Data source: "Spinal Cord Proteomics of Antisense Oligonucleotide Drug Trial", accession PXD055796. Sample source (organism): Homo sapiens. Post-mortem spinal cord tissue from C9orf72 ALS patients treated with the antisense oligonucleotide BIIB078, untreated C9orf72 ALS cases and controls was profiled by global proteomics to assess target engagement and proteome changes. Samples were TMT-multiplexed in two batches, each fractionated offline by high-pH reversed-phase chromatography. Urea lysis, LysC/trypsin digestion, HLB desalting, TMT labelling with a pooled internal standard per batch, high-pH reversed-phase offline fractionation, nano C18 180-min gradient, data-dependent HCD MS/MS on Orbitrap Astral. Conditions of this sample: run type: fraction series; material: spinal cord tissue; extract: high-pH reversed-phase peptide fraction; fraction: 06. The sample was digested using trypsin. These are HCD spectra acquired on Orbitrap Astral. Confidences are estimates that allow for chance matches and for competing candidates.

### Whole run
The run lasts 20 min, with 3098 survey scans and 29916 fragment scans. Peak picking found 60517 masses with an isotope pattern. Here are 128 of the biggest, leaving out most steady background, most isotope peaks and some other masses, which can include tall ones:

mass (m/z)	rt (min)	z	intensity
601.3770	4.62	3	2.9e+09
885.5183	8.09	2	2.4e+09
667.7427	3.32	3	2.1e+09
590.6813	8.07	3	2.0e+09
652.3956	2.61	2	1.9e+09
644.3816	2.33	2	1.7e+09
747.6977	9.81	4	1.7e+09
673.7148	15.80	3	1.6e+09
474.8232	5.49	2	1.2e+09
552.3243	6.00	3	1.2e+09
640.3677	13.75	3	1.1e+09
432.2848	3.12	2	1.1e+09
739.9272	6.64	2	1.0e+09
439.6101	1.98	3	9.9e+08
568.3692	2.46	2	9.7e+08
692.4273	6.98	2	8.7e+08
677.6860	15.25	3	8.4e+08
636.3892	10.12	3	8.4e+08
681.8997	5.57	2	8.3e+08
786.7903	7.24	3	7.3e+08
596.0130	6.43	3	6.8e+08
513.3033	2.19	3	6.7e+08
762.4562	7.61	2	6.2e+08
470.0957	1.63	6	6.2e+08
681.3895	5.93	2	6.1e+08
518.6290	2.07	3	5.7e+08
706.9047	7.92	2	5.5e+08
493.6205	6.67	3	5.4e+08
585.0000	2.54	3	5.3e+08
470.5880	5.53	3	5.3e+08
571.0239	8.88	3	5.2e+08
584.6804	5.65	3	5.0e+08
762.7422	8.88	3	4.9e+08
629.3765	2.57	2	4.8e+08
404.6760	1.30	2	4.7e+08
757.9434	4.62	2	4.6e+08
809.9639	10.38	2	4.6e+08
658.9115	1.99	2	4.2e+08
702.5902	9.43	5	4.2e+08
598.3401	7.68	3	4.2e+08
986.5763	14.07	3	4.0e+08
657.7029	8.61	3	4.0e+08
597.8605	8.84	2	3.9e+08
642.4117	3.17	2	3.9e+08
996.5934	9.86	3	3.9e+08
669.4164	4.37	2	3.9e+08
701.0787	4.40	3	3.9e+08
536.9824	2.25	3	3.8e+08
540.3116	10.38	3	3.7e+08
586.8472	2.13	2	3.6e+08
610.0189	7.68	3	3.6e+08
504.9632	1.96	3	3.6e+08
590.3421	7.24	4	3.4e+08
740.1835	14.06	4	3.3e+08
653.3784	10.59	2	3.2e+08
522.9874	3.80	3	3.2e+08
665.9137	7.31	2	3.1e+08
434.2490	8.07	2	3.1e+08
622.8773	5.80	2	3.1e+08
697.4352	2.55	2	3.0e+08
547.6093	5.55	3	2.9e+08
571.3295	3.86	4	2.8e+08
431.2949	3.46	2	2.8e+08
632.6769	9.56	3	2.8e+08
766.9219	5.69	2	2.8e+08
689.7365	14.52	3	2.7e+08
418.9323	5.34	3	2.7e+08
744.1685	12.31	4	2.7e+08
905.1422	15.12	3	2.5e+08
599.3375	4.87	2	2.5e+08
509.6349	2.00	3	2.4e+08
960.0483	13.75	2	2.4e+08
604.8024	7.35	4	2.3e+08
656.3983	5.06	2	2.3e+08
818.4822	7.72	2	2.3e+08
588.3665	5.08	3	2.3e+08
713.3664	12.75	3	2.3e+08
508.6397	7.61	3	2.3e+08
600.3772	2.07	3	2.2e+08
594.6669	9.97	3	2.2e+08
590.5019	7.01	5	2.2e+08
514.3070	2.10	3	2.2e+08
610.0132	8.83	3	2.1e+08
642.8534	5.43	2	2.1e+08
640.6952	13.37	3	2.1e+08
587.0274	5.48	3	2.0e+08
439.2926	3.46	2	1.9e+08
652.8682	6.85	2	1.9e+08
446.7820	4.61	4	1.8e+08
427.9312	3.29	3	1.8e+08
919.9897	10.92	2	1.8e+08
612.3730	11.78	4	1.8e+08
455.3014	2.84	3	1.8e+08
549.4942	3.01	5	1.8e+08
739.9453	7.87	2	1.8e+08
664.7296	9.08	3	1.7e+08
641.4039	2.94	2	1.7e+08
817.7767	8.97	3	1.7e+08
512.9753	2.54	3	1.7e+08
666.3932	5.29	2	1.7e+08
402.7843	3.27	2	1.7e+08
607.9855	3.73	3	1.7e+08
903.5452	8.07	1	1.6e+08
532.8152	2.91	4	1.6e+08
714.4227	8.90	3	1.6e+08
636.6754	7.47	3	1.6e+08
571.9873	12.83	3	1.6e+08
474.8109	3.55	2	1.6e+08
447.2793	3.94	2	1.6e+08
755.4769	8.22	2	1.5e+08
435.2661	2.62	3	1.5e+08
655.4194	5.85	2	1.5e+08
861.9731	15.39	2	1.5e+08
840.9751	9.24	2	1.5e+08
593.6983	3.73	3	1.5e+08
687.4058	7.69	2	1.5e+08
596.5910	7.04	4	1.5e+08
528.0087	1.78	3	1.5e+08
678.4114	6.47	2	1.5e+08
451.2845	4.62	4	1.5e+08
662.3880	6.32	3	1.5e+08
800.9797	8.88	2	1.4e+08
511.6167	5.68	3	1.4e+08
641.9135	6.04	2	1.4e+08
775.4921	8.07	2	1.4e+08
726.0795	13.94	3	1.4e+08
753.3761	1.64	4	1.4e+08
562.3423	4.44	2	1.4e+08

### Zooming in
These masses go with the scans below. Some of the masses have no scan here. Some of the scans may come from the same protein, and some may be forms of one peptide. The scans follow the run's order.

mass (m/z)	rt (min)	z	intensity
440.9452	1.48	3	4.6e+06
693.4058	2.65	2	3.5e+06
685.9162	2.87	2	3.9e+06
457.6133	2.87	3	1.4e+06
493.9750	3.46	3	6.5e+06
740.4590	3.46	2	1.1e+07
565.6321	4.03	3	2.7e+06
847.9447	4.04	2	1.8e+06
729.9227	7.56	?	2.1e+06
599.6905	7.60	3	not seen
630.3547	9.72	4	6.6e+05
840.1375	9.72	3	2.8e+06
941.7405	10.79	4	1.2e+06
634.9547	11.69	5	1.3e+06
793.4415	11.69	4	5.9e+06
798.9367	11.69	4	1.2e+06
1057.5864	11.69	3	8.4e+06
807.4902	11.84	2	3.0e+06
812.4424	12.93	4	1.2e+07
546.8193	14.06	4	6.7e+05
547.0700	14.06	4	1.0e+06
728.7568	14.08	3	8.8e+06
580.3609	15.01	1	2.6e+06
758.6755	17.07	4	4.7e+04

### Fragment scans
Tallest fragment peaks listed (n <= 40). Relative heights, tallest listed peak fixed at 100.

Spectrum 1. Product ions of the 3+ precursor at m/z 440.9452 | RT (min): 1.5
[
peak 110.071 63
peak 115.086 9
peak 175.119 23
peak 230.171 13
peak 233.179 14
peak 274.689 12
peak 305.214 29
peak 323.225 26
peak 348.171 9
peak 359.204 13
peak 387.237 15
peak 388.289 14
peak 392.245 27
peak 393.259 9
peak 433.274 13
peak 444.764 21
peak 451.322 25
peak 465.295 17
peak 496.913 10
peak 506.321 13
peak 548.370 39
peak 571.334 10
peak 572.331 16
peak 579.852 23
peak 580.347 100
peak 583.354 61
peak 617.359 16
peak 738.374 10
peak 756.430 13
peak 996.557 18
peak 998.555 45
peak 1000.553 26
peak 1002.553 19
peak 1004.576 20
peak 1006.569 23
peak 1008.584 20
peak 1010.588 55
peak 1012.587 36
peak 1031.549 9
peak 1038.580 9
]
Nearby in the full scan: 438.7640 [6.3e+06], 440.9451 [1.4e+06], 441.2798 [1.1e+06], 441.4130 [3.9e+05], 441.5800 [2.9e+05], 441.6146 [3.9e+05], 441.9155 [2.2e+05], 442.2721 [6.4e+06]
Proposed sequence: (tmtpro)-SAPGK(tmtpro)PR
Chance of being right: 0.30
Other contenders: none of these (confidence 0.70)
Explained peaks:
[
peak 110.071 63 <unassigned>
peak 115.086 9 <unassigned>
peak 175.119 23 <y1>
peak 230.171 13 <unassigned>
peak 233.179 14 <unassigned>
peak 274.689 12 <unassigned>
peak 305.214 29 <cleaved tag>
peak 323.225 26 <unassigned>
peak 348.171 9 <unassigned>
peak 359.204 13 <unassigned>
peak 387.237 15 <unassigned>
peak 388.289 14 <unassigned>
peak 392.245 27 <b1>
peak 393.259 9 <unassigned>
peak 433.274 13 <unassigned>
peak 444.764 21 <unassigned>
peak 451.322 25 <unassigned>
peak 465.295 17 <y6²⁺>
peak 496.913 10 <unassigned>
peak 506.321 13 <unassigned>
peak 548.370 39 <unassigned>
peak 571.334 10 <unassigned>
peak 572.331 16 <unassigned>
peak 579.852 23 <unassigned>
peak 580.347 100 <unassigned>
peak 583.354 61 <unassigned>
peak 617.359 16 <b4>
peak 738.374 10 <unassigned>
peak 756.430 13 <unassigned>
peak 996.557 18 <unassigned>
peak 998.555 45 <unassigned>
peak 1000.553 26 <unassigned>
peak 1002.553 19 <unassigned>
peak 1004.576 20 <unassigned>
peak 1006.569 23 <unassigned>
peak 1008.584 20 <unassigned>
peak 1010.588 55 <unassigned>
peak 1012.587 36 <unassigned>
peak 1031.549 9 <unassigned>
peak 1038.580 9 <unassigned>
]

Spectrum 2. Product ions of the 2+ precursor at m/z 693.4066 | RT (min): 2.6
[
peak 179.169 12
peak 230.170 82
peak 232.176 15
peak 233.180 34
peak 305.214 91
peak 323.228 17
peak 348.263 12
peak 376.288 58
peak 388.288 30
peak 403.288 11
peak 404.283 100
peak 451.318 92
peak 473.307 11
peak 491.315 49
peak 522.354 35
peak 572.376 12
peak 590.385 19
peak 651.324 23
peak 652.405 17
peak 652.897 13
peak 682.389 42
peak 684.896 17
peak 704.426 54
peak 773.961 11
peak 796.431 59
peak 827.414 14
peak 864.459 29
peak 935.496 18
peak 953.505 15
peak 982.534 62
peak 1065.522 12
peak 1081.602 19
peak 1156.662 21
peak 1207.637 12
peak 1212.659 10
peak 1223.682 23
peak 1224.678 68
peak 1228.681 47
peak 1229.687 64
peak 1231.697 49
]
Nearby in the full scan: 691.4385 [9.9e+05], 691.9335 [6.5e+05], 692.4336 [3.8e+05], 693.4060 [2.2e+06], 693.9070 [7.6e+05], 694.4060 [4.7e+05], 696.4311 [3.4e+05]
Proposed sequence: (tmtpro)-VSVNC(cam)AK(tmtpro)
Chance of being right: 0.99
Explained peaks:
[
peak 179.169 12 <unassigned>
peak 230.170 82 <unassigned>
peak 232.176 15 <unassigned>
peak 233.180 34 <unassigned>
peak 305.214 91 <cleaved tag>
peak 323.228 17 <unassigned>
peak 348.263 12 <unassigned>
peak 376.288 58 <a1>
peak 388.288 30 <unassigned>
peak 403.288 11 <unassigned>
peak 404.283 100 <b1>
peak 451.318 92 <y1>
peak 473.307 11 <b2-H2O>
peak 491.315 49 <b2>
peak 522.354 35 <y2>
peak 572.376 12 <b3-H2O>
peak 590.385 19 <b3>
peak 651.324 23 <unassigned>
peak 652.405 17 <unassigned>
peak 652.897 13 <unassigned>
peak 682.389 42 <y3>
peak 684.896 17 <precursor-NH3²⁺>
peak 704.426 54 <b4>
peak 773.961 11 <unassigned>
peak 796.431 59 <y4>
peak 827.414 14 <unassigned>
peak 864.459 29 <b5>
peak 935.496 18 <b6>
peak 953.505 15 <unassigned>
peak 982.534 62 <y6>
peak 1065.522 12 <unassigned>
peak 1081.602 19 <unassigned>
peak 1156.662 21 <unassigned>
peak 1207.637 12 <unassigned>
peak 1212.659 10 <unassigned>
peak 1223.682 23 <unassigned>
peak 1224.678 68 <unassigned>
peak 1228.681 47 <unassigned>
peak 1229.687 64 <unassigned>
peak 1231.697 49 <unassigned>
]

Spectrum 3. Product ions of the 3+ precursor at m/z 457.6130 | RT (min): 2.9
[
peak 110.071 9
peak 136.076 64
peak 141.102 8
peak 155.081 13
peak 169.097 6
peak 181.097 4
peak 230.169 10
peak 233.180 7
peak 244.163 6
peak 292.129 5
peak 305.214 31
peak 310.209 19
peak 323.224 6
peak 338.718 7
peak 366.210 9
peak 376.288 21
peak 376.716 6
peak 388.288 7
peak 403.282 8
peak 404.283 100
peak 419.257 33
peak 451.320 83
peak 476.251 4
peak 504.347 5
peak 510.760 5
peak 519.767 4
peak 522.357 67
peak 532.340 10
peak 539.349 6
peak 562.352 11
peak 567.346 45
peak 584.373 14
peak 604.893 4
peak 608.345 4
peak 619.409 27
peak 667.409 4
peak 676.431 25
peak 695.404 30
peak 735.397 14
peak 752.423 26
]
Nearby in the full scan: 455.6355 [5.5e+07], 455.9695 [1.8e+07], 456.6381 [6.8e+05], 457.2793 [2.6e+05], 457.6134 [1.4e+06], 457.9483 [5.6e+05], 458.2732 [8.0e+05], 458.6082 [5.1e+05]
Proposed sequence: (tmtpro)-VYQGPAK(tmtpro)
Chance of being right: 0.99
Explained peaks:
[
peak 110.071 9 <unassigned>
peak 136.076 64 <imm(Y)>
peak 141.102 8 <internal PA-CO>
peak 155.081 13 <internal GP>
peak 169.097 6 <internal PA>
peak 181.097 4 <unassigned>
peak 230.169 10 <unassigned>
peak 233.180 7 <unassigned>
peak 244.163 6 <unassigned>
peak 292.129 5 <internal YQ>
peak 305.214 31 <cleaved tag>
peak 310.209 19 <y3²⁺>
peak 323.224 6 <unassigned>
peak 338.718 7 <y4²⁺>
peak 366.210 9 <unassigned>
peak 376.288 21 <a1>
peak 376.716 6 <unassigned>
peak 388.288 7 <unassigned>
peak 403.282 8 <unassigned>
peak 404.283 100 <b1>
peak 419.257 33 <unassigned>
peak 451.320 83 <y1>
peak 476.251 4 <unassigned>
peak 504.347 5 <y2-H2O>
peak 510.760 5 <unassigned>
peak 519.767 4 <unassigned>
peak 522.357 67 <y2>
peak 532.340 10 <unassigned>
peak 539.349 6 <a2>
peak 562.352 11 <unassigned>
peak 567.346 45 <b2>
peak 584.373 14 <unassigned>
peak 604.893 4 <unassigned>
peak 608.345 4 <unassigned>
peak 619.409 27 <y3>
peak 667.409 4 <a3>
peak 676.431 25 <y4>
peak 695.404 30 <b3>
peak 735.397 14 <b4-NH3>
peak 752.423 26 <b4>
]

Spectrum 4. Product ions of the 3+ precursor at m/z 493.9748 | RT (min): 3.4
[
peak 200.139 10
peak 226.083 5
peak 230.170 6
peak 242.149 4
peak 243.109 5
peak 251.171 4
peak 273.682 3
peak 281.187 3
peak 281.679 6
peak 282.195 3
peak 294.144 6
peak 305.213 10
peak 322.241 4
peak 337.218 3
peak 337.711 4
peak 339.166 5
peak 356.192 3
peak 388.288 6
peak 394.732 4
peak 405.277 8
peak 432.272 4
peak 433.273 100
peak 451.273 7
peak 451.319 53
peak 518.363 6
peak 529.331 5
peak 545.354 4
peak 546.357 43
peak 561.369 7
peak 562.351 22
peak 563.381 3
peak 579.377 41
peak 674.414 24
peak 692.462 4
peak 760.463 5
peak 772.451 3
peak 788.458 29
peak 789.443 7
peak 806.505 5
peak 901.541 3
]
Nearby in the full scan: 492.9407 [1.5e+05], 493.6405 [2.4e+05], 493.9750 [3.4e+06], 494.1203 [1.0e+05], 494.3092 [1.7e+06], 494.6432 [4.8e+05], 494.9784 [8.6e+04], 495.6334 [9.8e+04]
Proposed sequence: (tmtpro)-QIQNLQK(tmtpro)
Chance of being right: 0.99
Explained peaks:
[
peak 200.139 10 <unassigned>
peak 226.083 5 <unassigned>
peak 230.170 6 <unassigned>
peak 242.149 4 <internal IQ>
peak 243.109 5 <internal QN>
peak 251.171 4 <unassigned>
peak 273.682 3 <unassigned>
peak 281.187 3 <unassigned>
peak 281.679 6 <y2-NH3²⁺>
peak 282.195 3 <unassigned>
peak 294.144 6 <unassigned>
peak 305.213 10 <cleaved tag>
peak 322.241 4 <unassigned>
peak 337.218 3 <unassigned>
peak 337.711 4 <unassigned>
peak 339.166 5 <unassigned>
peak 356.192 3 <internal IQN>
peak 388.288 6 <unassigned>
peak 394.732 4 <unassigned>
peak 405.277 8 <a1>
peak 432.272 4 <unassigned>
peak 433.273 100 <b1>
peak 451.273 7 <unassigned>
peak 451.319 53 <y1>
peak 518.363 6 <a2>
peak 529.331 5 <b2-NH3>
peak 545.354 4 <unassigned>
peak 546.357 43 <b2>
peak 561.369 7 <y2-H2O>
peak 562.351 22 <y2-NH3>
peak 563.381 3 <unassigned>
peak 579.377 41 <y2>
peak 674.414 24 <b3>
peak 692.462 4 <y3>
peak 760.463 5 <a4>
peak 772.451 3 <unassigned>
peak 788.458 29 <b4>
peak 789.443 7 <unassigned>
peak 806.505 5 <y4>
peak 901.541 3 <b5>
]

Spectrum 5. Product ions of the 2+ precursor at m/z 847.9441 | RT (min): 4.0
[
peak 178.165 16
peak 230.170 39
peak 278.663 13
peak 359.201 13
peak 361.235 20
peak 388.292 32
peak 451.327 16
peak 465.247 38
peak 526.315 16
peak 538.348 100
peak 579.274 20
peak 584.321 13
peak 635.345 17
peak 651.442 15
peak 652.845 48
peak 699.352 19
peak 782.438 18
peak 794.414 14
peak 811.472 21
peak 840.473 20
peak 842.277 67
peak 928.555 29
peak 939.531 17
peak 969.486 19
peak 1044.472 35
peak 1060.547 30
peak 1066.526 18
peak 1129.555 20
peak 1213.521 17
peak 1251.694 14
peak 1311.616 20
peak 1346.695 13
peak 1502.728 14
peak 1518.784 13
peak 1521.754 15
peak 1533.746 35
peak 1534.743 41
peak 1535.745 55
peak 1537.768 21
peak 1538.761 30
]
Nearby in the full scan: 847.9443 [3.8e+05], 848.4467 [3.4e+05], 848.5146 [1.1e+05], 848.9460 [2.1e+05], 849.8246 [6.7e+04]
Proposed sequence: (tmtpro)-C(cam)FSGQC(cam)ISK(tmtpro)
Chance of being right: 0.99
Explained peaks:
[
peak 178.165 16 <unassigned>
peak 230.170 39 <unassigned>
peak 278.663 13 <unassigned>
peak 359.201 13 <unassigned>
peak 361.235 20 <unassigned>
peak 388.292 32 <unassigned>
peak 451.327 16 <y1>
peak 465.247 38 <b1>
peak 526.315 16 <unassigned>
peak 538.348 100 <y2>
peak 579.274 20 <unassigned>
peak 584.321 13 <a2>
peak 635.345 17 <unassigned>
peak 651.442 15 <y3>
peak 652.845 48 <unassigned>
peak 699.352 19 <b3>
peak 782.438 18 <unassigned>
peak 794.414 14 <unassigned>
peak 811.472 21 <y4>
peak 840.473 20 <unassigned>
peak 842.277 67 <unassigned>
peak 928.555 29 <unassigned>
peak 939.531 17 <y5>
peak 969.486 19 <unassigned>
peak 1044.472 35 <b6>
peak 1060.547 30 <unassigned>
peak 1066.526 18 <unassigned>
peak 1129.555 20 <unassigned>
peak 1213.521 17 <unassigned>
peak 1251.694 14 <unassigned>
peak 1311.616 20 <unassigned>
peak 1346.695 13 <unassigned>
peak 1502.728 14 <unassigned>
peak 1518.784 13 <unassigned>
peak 1521.754 15 <unassigned>
peak 1533.746 35 <unassigned>
peak 1534.743 41 <unassigned>
peak 1535.745 55 <unassigned>
peak 1537.768 21 <unassigned>
peak 1538.761 30 <unassigned>
]

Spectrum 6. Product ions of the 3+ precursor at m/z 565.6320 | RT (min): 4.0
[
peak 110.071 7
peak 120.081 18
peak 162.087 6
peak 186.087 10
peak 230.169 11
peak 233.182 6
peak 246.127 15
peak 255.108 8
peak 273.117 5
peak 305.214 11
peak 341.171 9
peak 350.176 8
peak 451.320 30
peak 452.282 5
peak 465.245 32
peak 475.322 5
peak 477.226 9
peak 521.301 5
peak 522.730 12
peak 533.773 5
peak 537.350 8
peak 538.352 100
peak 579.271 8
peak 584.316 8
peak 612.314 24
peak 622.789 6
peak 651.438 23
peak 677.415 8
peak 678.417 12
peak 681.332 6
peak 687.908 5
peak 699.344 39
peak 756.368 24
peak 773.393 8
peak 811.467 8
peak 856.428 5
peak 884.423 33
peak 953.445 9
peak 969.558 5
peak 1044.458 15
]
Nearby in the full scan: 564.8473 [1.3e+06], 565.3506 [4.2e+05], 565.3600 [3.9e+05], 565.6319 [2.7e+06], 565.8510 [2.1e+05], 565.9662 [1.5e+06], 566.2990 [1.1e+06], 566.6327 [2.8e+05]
The same neutral mass as scan 5, at another charge and at about the same time. Shared peaks include scan 5's b1, b3, b6, y1, y2, y3 and y4.
Proposed sequence: (tmtpro)-C(cam)FSGQC(cam)ISK(tmtpro)
Chance of being right: 0.99
Explained peaks:
[
peak 110.071 7 <unassigned>
peak 120.081 18 <imm(F)>
peak 162.087 6 <unassigned>
peak 186.087 10 <internal GQ>
peak 230.169 11 <unassigned>
peak 233.182 6 <unassigned>
peak 246.127 15 <unassigned>
peak 255.108 8 <internal SGQ-H2O>
peak 273.117 5 <internal SGQ>
peak 305.214 11 <cleaved tag>
peak 341.171 9 <unassigned>
peak 350.176 8 <unassigned>
peak 451.320 30 <y1>
peak 452.282 5 <unassigned>
peak 465.245 32 <b1>
peak 475.322 5 <unassigned>
peak 477.226 9 <unassigned>
peak 521.301 5 <unassigned>
peak 522.730 12 <unassigned>
peak 533.773 5 <unassigned>
peak 537.350 8 <unassigned>
peak 538.352 100 <y2>
peak 579.271 8 <unassigned>
peak 584.316 8 <a2>
peak 612.314 24 <b2>
peak 622.789 6 <unassigned>
peak 651.438 23 <y3>
peak 677.415 8 <unassigned>
peak 678.417 12 <unassigned>
peak 681.332 6 <b3-H2O>
peak 687.908 5 <unassigned>
peak 699.344 39 <b3>
peak 756.368 24 <b4>
peak 773.393 8 <unassigned>
peak 811.467 8 <y4>
peak 856.428 5 <a5>
peak 884.423 33 <b5>
peak 953.445 9 <unassigned>
peak 969.558 5 <unassigned>
peak 1044.458 15 <b6>
]

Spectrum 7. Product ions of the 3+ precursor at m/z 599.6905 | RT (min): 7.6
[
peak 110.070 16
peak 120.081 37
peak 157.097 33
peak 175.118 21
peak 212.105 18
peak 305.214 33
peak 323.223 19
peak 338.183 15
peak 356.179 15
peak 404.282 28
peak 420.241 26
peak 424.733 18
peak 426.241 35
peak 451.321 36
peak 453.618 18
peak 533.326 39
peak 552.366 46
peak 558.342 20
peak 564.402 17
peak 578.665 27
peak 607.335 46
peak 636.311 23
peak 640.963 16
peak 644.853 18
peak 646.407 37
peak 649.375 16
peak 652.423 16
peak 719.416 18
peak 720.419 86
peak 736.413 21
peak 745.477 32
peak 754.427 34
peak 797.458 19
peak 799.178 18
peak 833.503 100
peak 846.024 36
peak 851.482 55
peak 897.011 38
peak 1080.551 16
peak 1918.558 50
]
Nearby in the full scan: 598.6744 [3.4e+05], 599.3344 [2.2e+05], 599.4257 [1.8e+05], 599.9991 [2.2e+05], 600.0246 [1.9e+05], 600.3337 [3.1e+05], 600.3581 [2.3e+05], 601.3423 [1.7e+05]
Proposed sequence: (tmtpro)-STGGLLLPSDTK(tmtpro)
Chance of being right: 0.99
Explained peaks:
[
peak 110.070 16 <unassigned>
peak 120.081 37 <unassigned>
peak 157.097 33 <unassigned>
peak 175.118 21 <unassigned>
peak 212.105 18 <unassigned>
peak 305.214 33 <cleaved tag>
peak 323.223 19 <unassigned>
peak 338.183 15 <unassigned>
peak 356.179 15 <unassigned>
peak 404.282 28 <unassigned>
peak 420.241 26 <unassigned>
peak 424.733 18 <unassigned>
peak 426.241 35 <y5²⁺>
peak 451.321 36 <y1>
peak 453.618 18 <unassigned>
peak 533.326 39 <unassigned>
peak 552.366 46 <y2>
peak 558.342 20 <unassigned>
peak 564.402 17 <unassigned>
peak 578.665 27 <unassigned>
peak 607.335 46 <b4>
peak 636.311 23 <unassigned>
peak 640.963 16 <unassigned>
peak 644.853 18 <unassigned>
peak 646.407 37 <unassigned>
peak 649.375 16 <y3-H2O>
peak 652.423 16 <unassigned>
peak 719.416 18 <unassigned>
peak 720.419 86 <b5>
peak 736.413 21 <y4-H2O>
peak 745.477 32 <unassigned>
peak 754.427 34 <y4>
peak 797.458 19 <unassigned>
peak 799.178 18 <unassigned>
peak 833.503 100 <b6>
peak 846.024 36 <unassigned>
peak 851.482 55 <y5>
peak 897.011 38 <unassigned>
peak 1080.551 16 <unassigned>
peak 1918.558 50 <unassigned>
]

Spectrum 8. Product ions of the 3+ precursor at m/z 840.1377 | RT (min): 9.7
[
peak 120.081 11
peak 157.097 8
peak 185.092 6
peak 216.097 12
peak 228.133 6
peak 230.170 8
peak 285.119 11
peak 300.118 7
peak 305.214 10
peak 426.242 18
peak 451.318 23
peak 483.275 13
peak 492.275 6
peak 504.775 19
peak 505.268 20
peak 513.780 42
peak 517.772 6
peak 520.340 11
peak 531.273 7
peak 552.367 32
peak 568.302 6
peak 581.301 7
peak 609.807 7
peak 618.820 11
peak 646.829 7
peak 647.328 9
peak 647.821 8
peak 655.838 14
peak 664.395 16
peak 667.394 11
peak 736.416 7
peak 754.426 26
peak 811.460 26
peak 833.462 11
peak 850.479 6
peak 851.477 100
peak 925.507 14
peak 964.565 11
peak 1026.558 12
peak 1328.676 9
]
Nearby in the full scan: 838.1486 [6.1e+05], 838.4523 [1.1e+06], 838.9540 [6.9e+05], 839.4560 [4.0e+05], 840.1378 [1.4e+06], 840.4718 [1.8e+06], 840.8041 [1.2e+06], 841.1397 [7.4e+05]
Relative to scan 7, the neutral mass is about 721.34 Da heavier. The peaks in common include that scan's y1, y2, y4, y5 and y5²⁺. Shifted by that mass: that scan's b4 to 1328.68 (b10 here).
Proposed sequence: (tmtpro)-TR(cit)TFNTSTGGLLLPSDTK(tmtpro)
Chance of being right: 0.90
Explained peaks:
[
peak 120.081 11 <imm(F)>
peak 157.097 8 <internal PS-CO>
peak 185.092 6 <internal PS>
peak 216.097 12 <internal NT>
peak 228.133 6 <internal GGL>
peak 230.170 8 <unassigned>
peak 285.119 11 <unassigned>
peak 300.118 7 <internal PSD>
peak 305.214 10 <cleaved tag>
peak 426.242 18 <y5²⁺>
peak 451.318 23 <y1>
peak 483.275 13 <unassigned>
peak 492.275 6 <unassigned>
peak 504.775 19 <b6-H2O²⁺>
peak 505.268 20 <b6-NH3²⁺>
peak 513.780 42 <b6²⁺>
peak 517.772 6 <unassigned>
peak 520.340 11 <unassigned>
peak 531.273 7 <unassigned>
peak 552.367 32 <y2>
peak 568.302 6 <unassigned>
peak 581.301 7 <unassigned>
peak 609.807 7 <unassigned>
peak 618.820 11 <unassigned>
peak 646.829 7 <unassigned>
peak 647.328 9 <unassigned>
peak 647.821 8 <unassigned>
peak 655.838 14 <b10-H2O²⁺>
peak 664.395 16 <b3>
peak 667.394 11 <y3>
peak 736.416 7 <y4-H2O>
peak 754.426 26 <y4>
peak 811.460 26 <b4>
peak 833.462 11 <y5-H2O>
peak 850.479 6 <unassigned>
peak 851.477 100 <y5>
peak 925.507 14 <b5>
peak 964.565 11 <y6>
peak 1026.558 12 <b6>
peak 1328.676 9 <b10>
]

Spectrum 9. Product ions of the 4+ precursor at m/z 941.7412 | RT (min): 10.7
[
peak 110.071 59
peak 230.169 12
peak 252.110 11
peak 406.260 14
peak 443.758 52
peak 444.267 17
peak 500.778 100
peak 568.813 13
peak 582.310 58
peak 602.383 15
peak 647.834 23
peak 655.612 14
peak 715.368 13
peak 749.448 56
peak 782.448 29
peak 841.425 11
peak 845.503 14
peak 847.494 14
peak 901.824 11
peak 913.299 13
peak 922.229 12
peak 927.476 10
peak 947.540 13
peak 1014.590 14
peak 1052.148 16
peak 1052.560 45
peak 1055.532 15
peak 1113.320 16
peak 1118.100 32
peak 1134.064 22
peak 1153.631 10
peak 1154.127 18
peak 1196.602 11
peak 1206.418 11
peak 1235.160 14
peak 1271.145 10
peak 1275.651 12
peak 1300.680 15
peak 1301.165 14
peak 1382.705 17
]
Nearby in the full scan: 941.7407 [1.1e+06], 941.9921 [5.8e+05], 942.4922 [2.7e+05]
Proposed sequence: (tmtpro)-TPVFHNYMYAPEDAEVLRPYSNVSNLK(tmtpro) via the M+1 peak
Chance of being right: 0.90
Explained peaks:
[
peak 110.071 59 <imm(H)>
peak 230.169 12 <unassigned>
peak 252.110 11 <internal HN>
peak 406.260 14 <b1>
peak 443.758 52 <b5²⁺>
peak 444.267 17 <unassigned>
peak 500.778 100 <b6²⁺>
peak 568.813 13 <unassigned>
peak 582.310 58 <b7²⁺>
peak 602.383 15 <b3>
peak 647.834 23 <b8²⁺>
peak 655.612 14 <unassigned>
peak 715.368 13 <unassigned>
peak 749.448 56 <b4>
peak 782.448 29 <unassigned>
peak 841.425 11 <unassigned>
peak 845.503 14 <unassigned>
peak 847.494 14 <y12²⁺>
peak 901.824 11 <unassigned>
peak 913.299 13 <unassigned>
peak 922.229 12 <unassigned>
peak 927.476 10 <unassigned>
peak 947.540 13 <y14²⁺>
peak 1014.590 14 <unassigned>
peak 1052.148 16 <unassigned>
peak 1052.560 45 <unassigned>
peak 1055.532 15 <unassigned>
peak 1113.320 16 <unassigned>
peak 1118.100 32 <y17²⁺>
peak 1134.064 22 <unassigned>
peak 1153.631 10 <y18²⁺>
peak 1154.127 18 <y18²⁺ M+1>
peak 1196.602 11 <unassigned>
peak 1206.418 11 <unassigned>
peak 1235.160 14 <y19²⁺>
peak 1271.145 10 <unassigned>
peak 1275.651 12 <unassigned>
peak 1300.680 15 <y20²⁺>
peak 1301.165 14 <unassigned>
peak 1382.705 17 <unassigned>
]

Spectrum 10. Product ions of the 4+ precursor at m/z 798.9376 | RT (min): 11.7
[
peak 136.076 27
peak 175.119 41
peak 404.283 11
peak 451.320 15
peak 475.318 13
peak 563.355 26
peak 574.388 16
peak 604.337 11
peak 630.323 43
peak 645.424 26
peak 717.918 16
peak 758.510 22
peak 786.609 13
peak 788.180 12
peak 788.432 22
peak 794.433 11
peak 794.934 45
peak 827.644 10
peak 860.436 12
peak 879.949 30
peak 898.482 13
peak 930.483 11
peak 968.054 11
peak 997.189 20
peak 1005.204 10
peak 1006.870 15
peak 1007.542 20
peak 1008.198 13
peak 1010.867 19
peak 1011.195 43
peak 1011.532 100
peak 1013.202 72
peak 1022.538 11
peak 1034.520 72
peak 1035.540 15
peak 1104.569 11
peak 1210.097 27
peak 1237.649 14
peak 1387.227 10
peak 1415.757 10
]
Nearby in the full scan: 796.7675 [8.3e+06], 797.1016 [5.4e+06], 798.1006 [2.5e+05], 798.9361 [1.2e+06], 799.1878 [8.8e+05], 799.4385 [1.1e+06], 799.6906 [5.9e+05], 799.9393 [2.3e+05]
Proposed sequence: (tmtpro)-VAVAIPNRPPDAVLTDTTSLNQAALYR with a sodium ion in place of a proton (+21.982 Da); the site is not settled
Chance of being right: 0.40
Other contenders: none of these (confidence 0.60)
Explained peaks:
[
peak 136.076 27 <imm(Y)>
peak 175.119 41 <y1>
peak 404.283 11 <b1>
peak 451.320 15 <unassigned>
peak 475.318 13 <b2>
peak 563.355 26 <b8²⁺>
peak 574.388 16 <b3>
peak 604.337 11 <unassigned>
peak 630.323 43 <unassigned>
peak 645.424 26 <b4>
peak 717.918 16 <b11²⁺>
peak 758.510 22 <b5>
peak 786.609 13 <unassigned>
peak 788.180 12 <unassigned>
peak 788.432 22 <unassigned>
peak 794.433 11 <precursor-H2O⁴⁺>
peak 794.934 45 <unassigned>
peak 827.644 10 <unassigned>
peak 860.436 12 <unassigned>
peak 879.949 30 <y16²⁺>
peak 898.482 13 <unassigned>
peak 930.483 11 <y26³⁺>
peak 968.054 11 <unassigned>
peak 997.189 20 <unassigned>
peak 1005.204 10 <unassigned>
peak 1006.870 15 <unassigned>
peak 1007.542 20 <unassigned>
peak 1008.198 13 <unassigned>
peak 1010.867 19 <unassigned>
peak 1011.195 43 <unassigned>
peak 1011.532 100 <unassigned>
peak 1013.202 72 <unassigned>
peak 1022.538 11 <unassigned>
peak 1034.520 72 <y19²⁺>
peak 1035.540 15 <y9>
peak 1104.569 11 <unassigned>
peak 1210.097 27 <unassigned>
peak 1237.649 14 <y11>
peak 1387.227 10 <unassigned>
peak 1415.757 10 <unassigned>
]

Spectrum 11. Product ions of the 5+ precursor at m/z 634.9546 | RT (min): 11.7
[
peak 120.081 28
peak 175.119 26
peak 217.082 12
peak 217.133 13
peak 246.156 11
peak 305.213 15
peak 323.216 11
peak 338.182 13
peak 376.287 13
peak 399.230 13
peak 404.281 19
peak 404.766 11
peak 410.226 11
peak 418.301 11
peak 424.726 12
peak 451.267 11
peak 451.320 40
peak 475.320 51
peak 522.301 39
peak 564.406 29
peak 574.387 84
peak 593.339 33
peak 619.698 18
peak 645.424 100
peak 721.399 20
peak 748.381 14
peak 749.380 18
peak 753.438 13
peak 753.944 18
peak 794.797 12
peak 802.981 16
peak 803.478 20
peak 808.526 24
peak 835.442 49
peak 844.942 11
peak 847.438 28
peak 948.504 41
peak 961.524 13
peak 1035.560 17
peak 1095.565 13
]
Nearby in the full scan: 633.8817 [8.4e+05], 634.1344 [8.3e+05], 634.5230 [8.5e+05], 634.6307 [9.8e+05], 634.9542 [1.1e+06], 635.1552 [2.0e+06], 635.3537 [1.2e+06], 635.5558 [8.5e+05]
Proposed sequence: (tmtpro)-VAVAIPNRPPDAVLTDTTSLNQAALYR
Chance of being right: 0.99
Explained peaks:
[
peak 120.081 28 <unassigned>
peak 175.119 26 <y1>
peak 217.082 12 <internal TD>
peak 217.133 13 <unassigned>
peak 246.156 11 <unassigned>
peak 305.213 15 <cleaved tag>
peak 323.216 11 <unassigned>
peak 338.182 13 <y2>
peak 376.287 13 <a1>
peak 399.230 13 <unassigned>
peak 404.281 19 <b1>
peak 404.766 11 <unassigned>
peak 410.226 11 <unassigned>
peak 418.301 11 <unassigned>
peak 424.726 12 <unassigned>
peak 451.267 11 <y3>
peak 451.320 40 <unassigned>
peak 475.320 51 <b2>
peak 522.301 39 <y4>
peak 564.406 29 <unassigned>
peak 574.387 84 <b3>
peak 593.339 33 <y5>
peak 619.698 18 <unassigned>
peak 645.424 100 <b4>
peak 721.399 20 <y6>
peak 748.381 14 <unassigned>
peak 749.380 18 <unassigned>
peak 753.438 13 <b12²⁺>
peak 753.944 18 <b12²⁺ M+1>
peak 794.797 12 <unassigned>
peak 802.981 16 <b13²⁺>
peak 803.478 20 <b13²⁺ M+1>
peak 808.526 24 <unassigned>
peak 835.442 49 <y7>
peak 844.942 11 <unassigned>
peak 847.438 28 <unassigned>
peak 948.504 41 <unassigned>
peak 961.524 13 <unassigned>
peak 1035.560 17 <y9>
peak 1095.565 13 <unassigned>
]

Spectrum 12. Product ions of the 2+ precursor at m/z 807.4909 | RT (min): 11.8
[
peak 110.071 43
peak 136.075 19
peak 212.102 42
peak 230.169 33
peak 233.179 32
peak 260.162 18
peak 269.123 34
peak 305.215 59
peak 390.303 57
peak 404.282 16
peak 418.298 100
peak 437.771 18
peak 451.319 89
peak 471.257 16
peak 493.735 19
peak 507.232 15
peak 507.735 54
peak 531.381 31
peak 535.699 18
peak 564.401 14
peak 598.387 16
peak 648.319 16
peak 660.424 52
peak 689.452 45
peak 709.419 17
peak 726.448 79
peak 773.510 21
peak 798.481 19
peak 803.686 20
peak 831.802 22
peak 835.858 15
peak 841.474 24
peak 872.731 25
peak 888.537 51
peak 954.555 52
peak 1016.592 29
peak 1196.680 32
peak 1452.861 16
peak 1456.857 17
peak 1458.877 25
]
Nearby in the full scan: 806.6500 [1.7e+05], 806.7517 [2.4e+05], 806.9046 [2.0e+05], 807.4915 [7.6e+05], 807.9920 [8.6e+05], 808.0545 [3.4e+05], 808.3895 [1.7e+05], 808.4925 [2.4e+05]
Proposed sequence: (tmtpro)-ILELDQFK(tmtpro)
Chance of being right: 0.99
Explained peaks:
[
peak 110.071 43 <unassigned>
peak 136.075 19 <unassigned>
peak 212.102 42 <unassigned>
peak 230.169 33 <unassigned>
peak 233.179 32 <unassigned>
peak 260.162 18 <unassigned>
peak 269.123 34 <unassigned>
peak 305.215 59 <cleaved tag>
peak 390.303 57 <a1>
peak 404.282 16 <unassigned>
peak 418.298 100 <b1>
peak 437.771 18 <unassigned>
peak 451.319 89 <y1>
peak 471.257 16 <unassigned>
peak 493.735 19 <unassigned>
peak 507.232 15 <unassigned>
peak 507.735 54 <unassigned>
peak 531.381 31 <b2>
peak 535.699 18 <unassigned>
peak 564.401 14 <unassigned>
peak 598.387 16 <y2>
peak 648.319 16 <unassigned>
peak 660.424 52 <b3>
peak 689.452 45 <unassigned>
peak 709.419 17 <y3-NH3>
peak 726.448 79 <y3>
peak 773.510 21 <b4>
peak 798.481 19 <precursor-H2O²⁺>
peak 803.686 20 <unassigned>
peak 831.802 22 <unassigned>
peak 835.858 15 <unassigned>
peak 841.474 24 <y4>
peak 872.731 25 <unassigned>
peak 888.537 51 <b5>
peak 954.555 52 <y5>
peak 1016.592 29 <b6>
peak 1196.680 32 <y7>
peak 1452.861 16 <unassigned>
peak 1456.857 17 <unassigned>
peak 1458.877 25 <unassigned>
]

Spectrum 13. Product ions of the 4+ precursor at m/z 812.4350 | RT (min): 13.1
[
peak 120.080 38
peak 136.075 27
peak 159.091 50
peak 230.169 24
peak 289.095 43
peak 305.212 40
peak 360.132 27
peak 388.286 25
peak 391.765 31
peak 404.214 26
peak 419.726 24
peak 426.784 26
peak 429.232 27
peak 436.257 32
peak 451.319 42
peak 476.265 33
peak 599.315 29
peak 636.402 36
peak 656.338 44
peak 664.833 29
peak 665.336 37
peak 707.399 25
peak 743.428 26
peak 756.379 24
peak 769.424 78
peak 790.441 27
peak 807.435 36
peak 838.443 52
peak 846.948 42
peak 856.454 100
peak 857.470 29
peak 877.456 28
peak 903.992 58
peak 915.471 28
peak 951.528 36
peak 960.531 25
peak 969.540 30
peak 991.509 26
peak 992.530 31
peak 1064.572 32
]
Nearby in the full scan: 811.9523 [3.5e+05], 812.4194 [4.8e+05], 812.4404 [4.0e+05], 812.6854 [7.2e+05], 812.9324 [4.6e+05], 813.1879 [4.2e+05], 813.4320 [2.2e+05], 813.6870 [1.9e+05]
Proposed sequence: (tmtpro)-MYGISLC(cam)QAILDETK(tmtpro)GDYEK(tmtpro)
Chance of being right: 0.99
Explained peaks:
[
peak 120.080 38 <unassigned>
peak 136.075 27 <imm(Y)>
peak 159.091 50 <unassigned>
peak 230.169 24 <unassigned>
peak 289.095 43 <unassigned>
peak 305.212 40 <cleaved tag>
peak 360.132 27 <internal C(cam)QA>
peak 388.286 25 <unassigned>
peak 391.765 31 <unassigned>
peak 404.214 26 <unassigned>
peak 419.726 24 <unassigned>
peak 426.784 26 <unassigned>
peak 429.232 27 <unassigned>
peak 436.257 32 <b1>
peak 451.319 42 <y1>
peak 476.265 33 <unassigned>
peak 599.315 29 <b2>
peak 636.402 36 <unassigned>
peak 656.338 44 <b3>
peak 664.833 29 <unassigned>
peak 665.336 37 <unassigned>
peak 707.399 25 <unassigned>
peak 743.428 26 <y3>
peak 756.379 24 <unassigned>
peak 769.424 78 <b4>
peak 790.441 27 <unassigned>
peak 807.435 36 <unassigned>
peak 838.443 52 <b5-H2O>
peak 846.948 42 <y9²⁺>
peak 856.454 100 <b5>
peak 857.470 29 <unassigned>
peak 877.456 28 <unassigned>
peak 903.992 58 <unassigned>
peak 915.471 28 <y5>
peak 951.528 36 <b6-H2O>
peak 960.531 25 <unassigned>
peak 969.540 30 <b6>
peak 991.509 26 <unassigned>
peak 992.530 31 <unassigned>
peak 1064.572 32 <unassigned>
]

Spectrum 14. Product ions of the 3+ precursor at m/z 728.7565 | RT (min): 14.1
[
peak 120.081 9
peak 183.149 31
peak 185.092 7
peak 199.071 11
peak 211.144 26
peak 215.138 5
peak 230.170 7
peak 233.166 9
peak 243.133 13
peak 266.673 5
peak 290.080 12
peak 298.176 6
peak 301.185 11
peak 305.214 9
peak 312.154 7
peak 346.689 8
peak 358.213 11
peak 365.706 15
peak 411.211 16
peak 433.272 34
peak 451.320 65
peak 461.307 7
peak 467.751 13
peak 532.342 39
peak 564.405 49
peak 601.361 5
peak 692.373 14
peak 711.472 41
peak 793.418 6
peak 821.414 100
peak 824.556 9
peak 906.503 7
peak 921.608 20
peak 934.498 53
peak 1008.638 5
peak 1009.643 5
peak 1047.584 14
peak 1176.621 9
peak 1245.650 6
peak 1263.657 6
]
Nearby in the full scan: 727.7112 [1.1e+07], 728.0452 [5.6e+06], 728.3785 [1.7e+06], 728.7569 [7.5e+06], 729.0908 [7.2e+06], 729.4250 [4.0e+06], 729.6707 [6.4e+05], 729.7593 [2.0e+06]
Proposed sequence: (tmtpro)-QVC(cam)EIIESPLFLK(tmtpro)
Chance of being right: 0.99
Explained peaks:
[
peak 120.081 9 <imm(F)>
peak 183.149 31 <internal PL-CO>
peak 185.092 7 <internal SP>
peak 199.071 11 <unassigned>
peak 211.144 26 <internal PL>
peak 215.138 5 <internal EI-CO>
peak 230.170 7 <unassigned>
peak 233.166 9 <unassigned>
peak 243.133 13 <internal EI>
peak 266.673 5 <unassigned>
peak 290.080 12 <internal C(cam)E>
peak 298.176 6 <internal SPL>
peak 301.185 11 <unassigned>
peak 305.214 9 <cleaved tag>
peak 312.154 7 <unassigned>
peak 346.689 8 <unassigned>
peak 358.213 11 <internal PLF>
peak 365.706 15 <unassigned>
peak 411.211 16 <unassigned>
peak 433.272 34 <b1>
peak 451.320 65 <y1>
peak 461.307 7 <y5²⁺>
peak 467.751 13 <unassigned>
peak 532.342 39 <b2>
peak 564.405 49 <y2>
peak 601.361 5 <unassigned>
peak 692.373 14 <b3>
peak 711.472 41 <y3>
peak 793.418 6 <a4>
peak 821.414 100 <b4>
peak 824.556 9 <y4>
peak 906.503 7 <a5>
peak 921.608 20 <y5>
peak 934.498 53 <b5>
peak 1008.638 5 <y6>
peak 1009.643 5 <y6 M+1>
peak 1047.584 14 <b6>
peak 1176.621 9 <b7>
peak 1245.650 6 <b8-H2O>
peak 1263.657 6 <b8>
]

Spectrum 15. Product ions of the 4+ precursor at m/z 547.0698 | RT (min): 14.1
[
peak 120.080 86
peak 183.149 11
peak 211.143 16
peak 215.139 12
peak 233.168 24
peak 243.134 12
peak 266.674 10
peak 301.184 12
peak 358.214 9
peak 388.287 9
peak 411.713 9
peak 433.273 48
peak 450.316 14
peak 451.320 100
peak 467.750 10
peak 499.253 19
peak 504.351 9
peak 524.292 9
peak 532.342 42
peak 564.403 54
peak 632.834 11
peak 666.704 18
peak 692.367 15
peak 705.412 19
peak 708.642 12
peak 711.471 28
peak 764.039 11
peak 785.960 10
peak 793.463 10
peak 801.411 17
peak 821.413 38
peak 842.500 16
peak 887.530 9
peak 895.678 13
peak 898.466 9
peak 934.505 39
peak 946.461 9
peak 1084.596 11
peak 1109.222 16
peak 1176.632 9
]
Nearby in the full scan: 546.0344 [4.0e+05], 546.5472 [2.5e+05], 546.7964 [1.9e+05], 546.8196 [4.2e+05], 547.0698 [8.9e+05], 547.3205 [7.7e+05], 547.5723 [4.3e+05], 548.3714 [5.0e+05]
Proposed sequence: (tmtpro)-QVC(cam)EIIESPLFLK(tmtpro) via the M+1 peak
Chance of being right: 0.99
Explained peaks:
[
peak 120.080 86 <imm(F)>
peak 183.149 11 <internal PL-CO>
peak 211.143 16 <internal PL>
peak 215.139 12 <internal EI-CO>
peak 233.168 24 <unassigned>
peak 243.134 12 <internal EI>
peak 266.674 10 <unassigned>
peak 301.184 12 <unassigned>
peak 358.214 9 <internal PLF>
peak 388.287 9 <unassigned>
peak 411.713 9 <unassigned>
peak 433.273 48 <b1>
peak 450.316 14 <unassigned>
peak 451.320 100 <y1>
peak 467.750 10 <unassigned>
peak 499.253 19 <unassigned>
peak 504.351 9 <a2>
peak 524.292 9 <unassigned>
peak 532.342 42 <b2>
peak 564.403 54 <y2>
peak 632.834 11 <unassigned>
peak 666.704 18 <unassigned>
peak 692.367 15 <b3>
peak 705.412 19 <unassigned>
peak 708.642 12 <unassigned>
peak 711.471 28 <y3>
peak 764.039 11 <unassigned>
peak 785.960 10 <unassigned>
peak 793.463 10 <unassigned>
peak 801.411 17 <unassigned>
peak 821.413 38 <b4>
peak 842.500 16 <unassigned>
peak 887.530 9 <unassigned>
peak 895.678 13 <unassigned>
peak 898.466 9 <unassigned>
peak 934.505 39 <b5>
peak 946.461 9 <unassigned>
peak 1084.596 11 <unassigned>
peak 1109.222 16 <unassigned>
peak 1176.632 9 <b7>
]

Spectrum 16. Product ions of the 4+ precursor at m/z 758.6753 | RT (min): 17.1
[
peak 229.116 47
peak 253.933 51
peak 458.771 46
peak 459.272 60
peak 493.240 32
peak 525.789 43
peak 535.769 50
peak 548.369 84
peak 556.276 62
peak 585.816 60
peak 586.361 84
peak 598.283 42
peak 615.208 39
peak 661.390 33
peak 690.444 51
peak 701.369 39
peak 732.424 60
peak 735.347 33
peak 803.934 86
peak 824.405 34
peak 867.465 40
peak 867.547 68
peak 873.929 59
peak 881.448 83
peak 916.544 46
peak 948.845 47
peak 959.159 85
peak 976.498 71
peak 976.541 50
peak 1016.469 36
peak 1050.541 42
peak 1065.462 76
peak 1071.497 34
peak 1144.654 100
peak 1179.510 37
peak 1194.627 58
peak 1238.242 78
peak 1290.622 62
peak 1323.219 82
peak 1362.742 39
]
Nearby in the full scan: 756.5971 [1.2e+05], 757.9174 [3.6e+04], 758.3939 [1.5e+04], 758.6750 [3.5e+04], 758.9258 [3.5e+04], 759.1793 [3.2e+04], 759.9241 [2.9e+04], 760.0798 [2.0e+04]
Proposed sequence: (tmtpro)-NLEALALDLMEPEQAVDLTLPK(tmtpro)
Chance of being right: 0.60
Other contenders: none of these (confidence 0.40)
Explained peaks:
[
peak 229.116 47 <unassigned>
peak 253.933 51 <unassigned>
peak 458.771 46 <unassigned>
peak 459.272 60 <unassigned>
peak 493.240 32 <unassigned>
peak 525.789 43 <unassigned>
peak 535.769 50 <unassigned>
peak 548.369 84 <y2>
peak 556.276 62 <unassigned>
peak 585.816 60 <unassigned>
peak 586.361 84 <unassigned>
peak 598.283 42 <unassigned>
peak 615.208 39 <unassigned>
peak 661.390 33 <b3>
peak 690.444 51 <unassigned>
peak 701.369 39 <unassigned>
peak 732.424 60 <b4>
peak 735.347 33 <unassigned>
peak 803.934 86 <unassigned>
peak 824.405 34 <unassigned>
peak 867.465 40 <unassigned>
peak 867.547 68 <unassigned>
peak 873.929 59 <unassigned>
peak 881.448 83 <unassigned>
peak 916.544 46 <b6>
peak 948.845 47 <unassigned>
peak 959.159 85 <unassigned>
peak 976.498 71 <unassigned>
peak 976.541 50 <unassigned>
peak 1016.469 36 <unassigned>
peak 1050.541 42 <unassigned>
peak 1065.462 76 <unassigned>
peak 1071.497 34 <unassigned>
peak 1144.654 100 <b8>
peak 1179.510 37 <unassigned>
peak 1194.627 58 <unassigned>
peak 1238.242 78 <unassigned>
peak 1290.622 62 <unassigned>
peak 1323.219 82 <unassigned>
peak 1362.742 39 <unassigned>
]

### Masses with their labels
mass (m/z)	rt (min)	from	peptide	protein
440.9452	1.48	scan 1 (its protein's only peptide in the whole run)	(tmtpro)-SAPGK(tmtpro)PR (only a guess)	TENT4B, if the peptide is right (rests on one peptide)
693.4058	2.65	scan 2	(tmtpro)-VSVNC(cam)AK(tmtpro)	OSBPL11
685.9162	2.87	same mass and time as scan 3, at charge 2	(tmtpro)-VYQGPAK(tmtpro)	HSD17B4
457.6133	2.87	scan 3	(tmtpro)-VYQGPAK(tmtpro)	HSD17B4
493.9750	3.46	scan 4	(tmtpro)-QIQNLQK(tmtpro)	PRKAR1A
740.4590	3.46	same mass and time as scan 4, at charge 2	(tmtpro)-QIQNLQK(tmtpro)	PRKAR1A
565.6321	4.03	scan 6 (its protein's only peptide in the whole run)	(tmtpro)-C(cam)FSGQC(cam)ISK(tmtpro)	C7 (rests on one peptide)
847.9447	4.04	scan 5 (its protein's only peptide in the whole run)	(tmtpro)-C(cam)FSGQC(cam)ISK(tmtpro)	C7 (rests on one peptide)
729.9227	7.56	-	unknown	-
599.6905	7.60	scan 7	(tmtpro)-STGGLLLPSDTK(tmtpro)	XRCC6
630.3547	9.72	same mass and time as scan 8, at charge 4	(tmtpro)-TR(cit)TFNTSTGGLLLPSDTK(tmtpro)	XRCC6
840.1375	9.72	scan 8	(tmtpro)-TR(cit)TFNTSTGGLLLPSDTK(tmtpro)	XRCC6
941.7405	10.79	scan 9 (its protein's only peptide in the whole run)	(tmtpro)-TPVFHNYMYAPEDAEVLRPYSNVSNLK(tmtpro) via the M+1 peak	SBF1 (rests on one peptide)
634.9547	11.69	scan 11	(tmtpro)-VAVAIPNRPPDAVLTDTTSLNQAALYR	HSD17B4
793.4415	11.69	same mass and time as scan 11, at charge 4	(tmtpro)-VAVAIPNRPPDAVLTDTTSLNQAALYR	HSD17B4
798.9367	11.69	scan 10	(tmtpro)-VAVAIPNRPPDAVLTDTTSLNQAALYR and a sodium ion in place of a proton (+21.982 Da), position not fixed by the fragments (only a guess)	HSD17B4, if the peptide is right
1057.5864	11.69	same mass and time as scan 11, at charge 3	(tmtpro)-VAVAIPNRPPDAVLTDTTSLNQAALYR	HSD17B4
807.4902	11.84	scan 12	(tmtpro)-ILELDQFK(tmtpro)	XRCC6
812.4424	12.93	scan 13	(tmtpro)-MYGISLC(cam)QAILDETK(tmtpro)GDYEK(tmtpro)	ANXA1
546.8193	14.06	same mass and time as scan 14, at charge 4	(tmtpro)-QVC(cam)EIIESPLFLK(tmtpro)	COPS6
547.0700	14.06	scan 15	(tmtpro)-QVC(cam)EIIESPLFLK(tmtpro) via the M+1 peak	COPS6
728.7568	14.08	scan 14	(tmtpro)-QVC(cam)EIIESPLFLK(tmtpro)	COPS6
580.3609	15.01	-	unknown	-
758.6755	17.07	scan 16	(tmtpro)-NLEALALDLMEPEQAVDLTLPK(tmtpro) (uncertain)	XRCC6, if the peptide is right

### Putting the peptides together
- Scans 3 and 11: 2 peptides of Peroxisomal multifunctional enzyme type 2 (HSD17B4, P51659). These scans cover residues 480-506 and 675-681 of its 736 residues. Scan 10 may belong here too.
- Scans 7, 8 and 12: 3 peptides of X-ray repair cross-complementing protein 6 (XRCC6, P12956). These scans cover residues 116-123 and 300-317 of its 609 residues. Scan 16 may belong here too.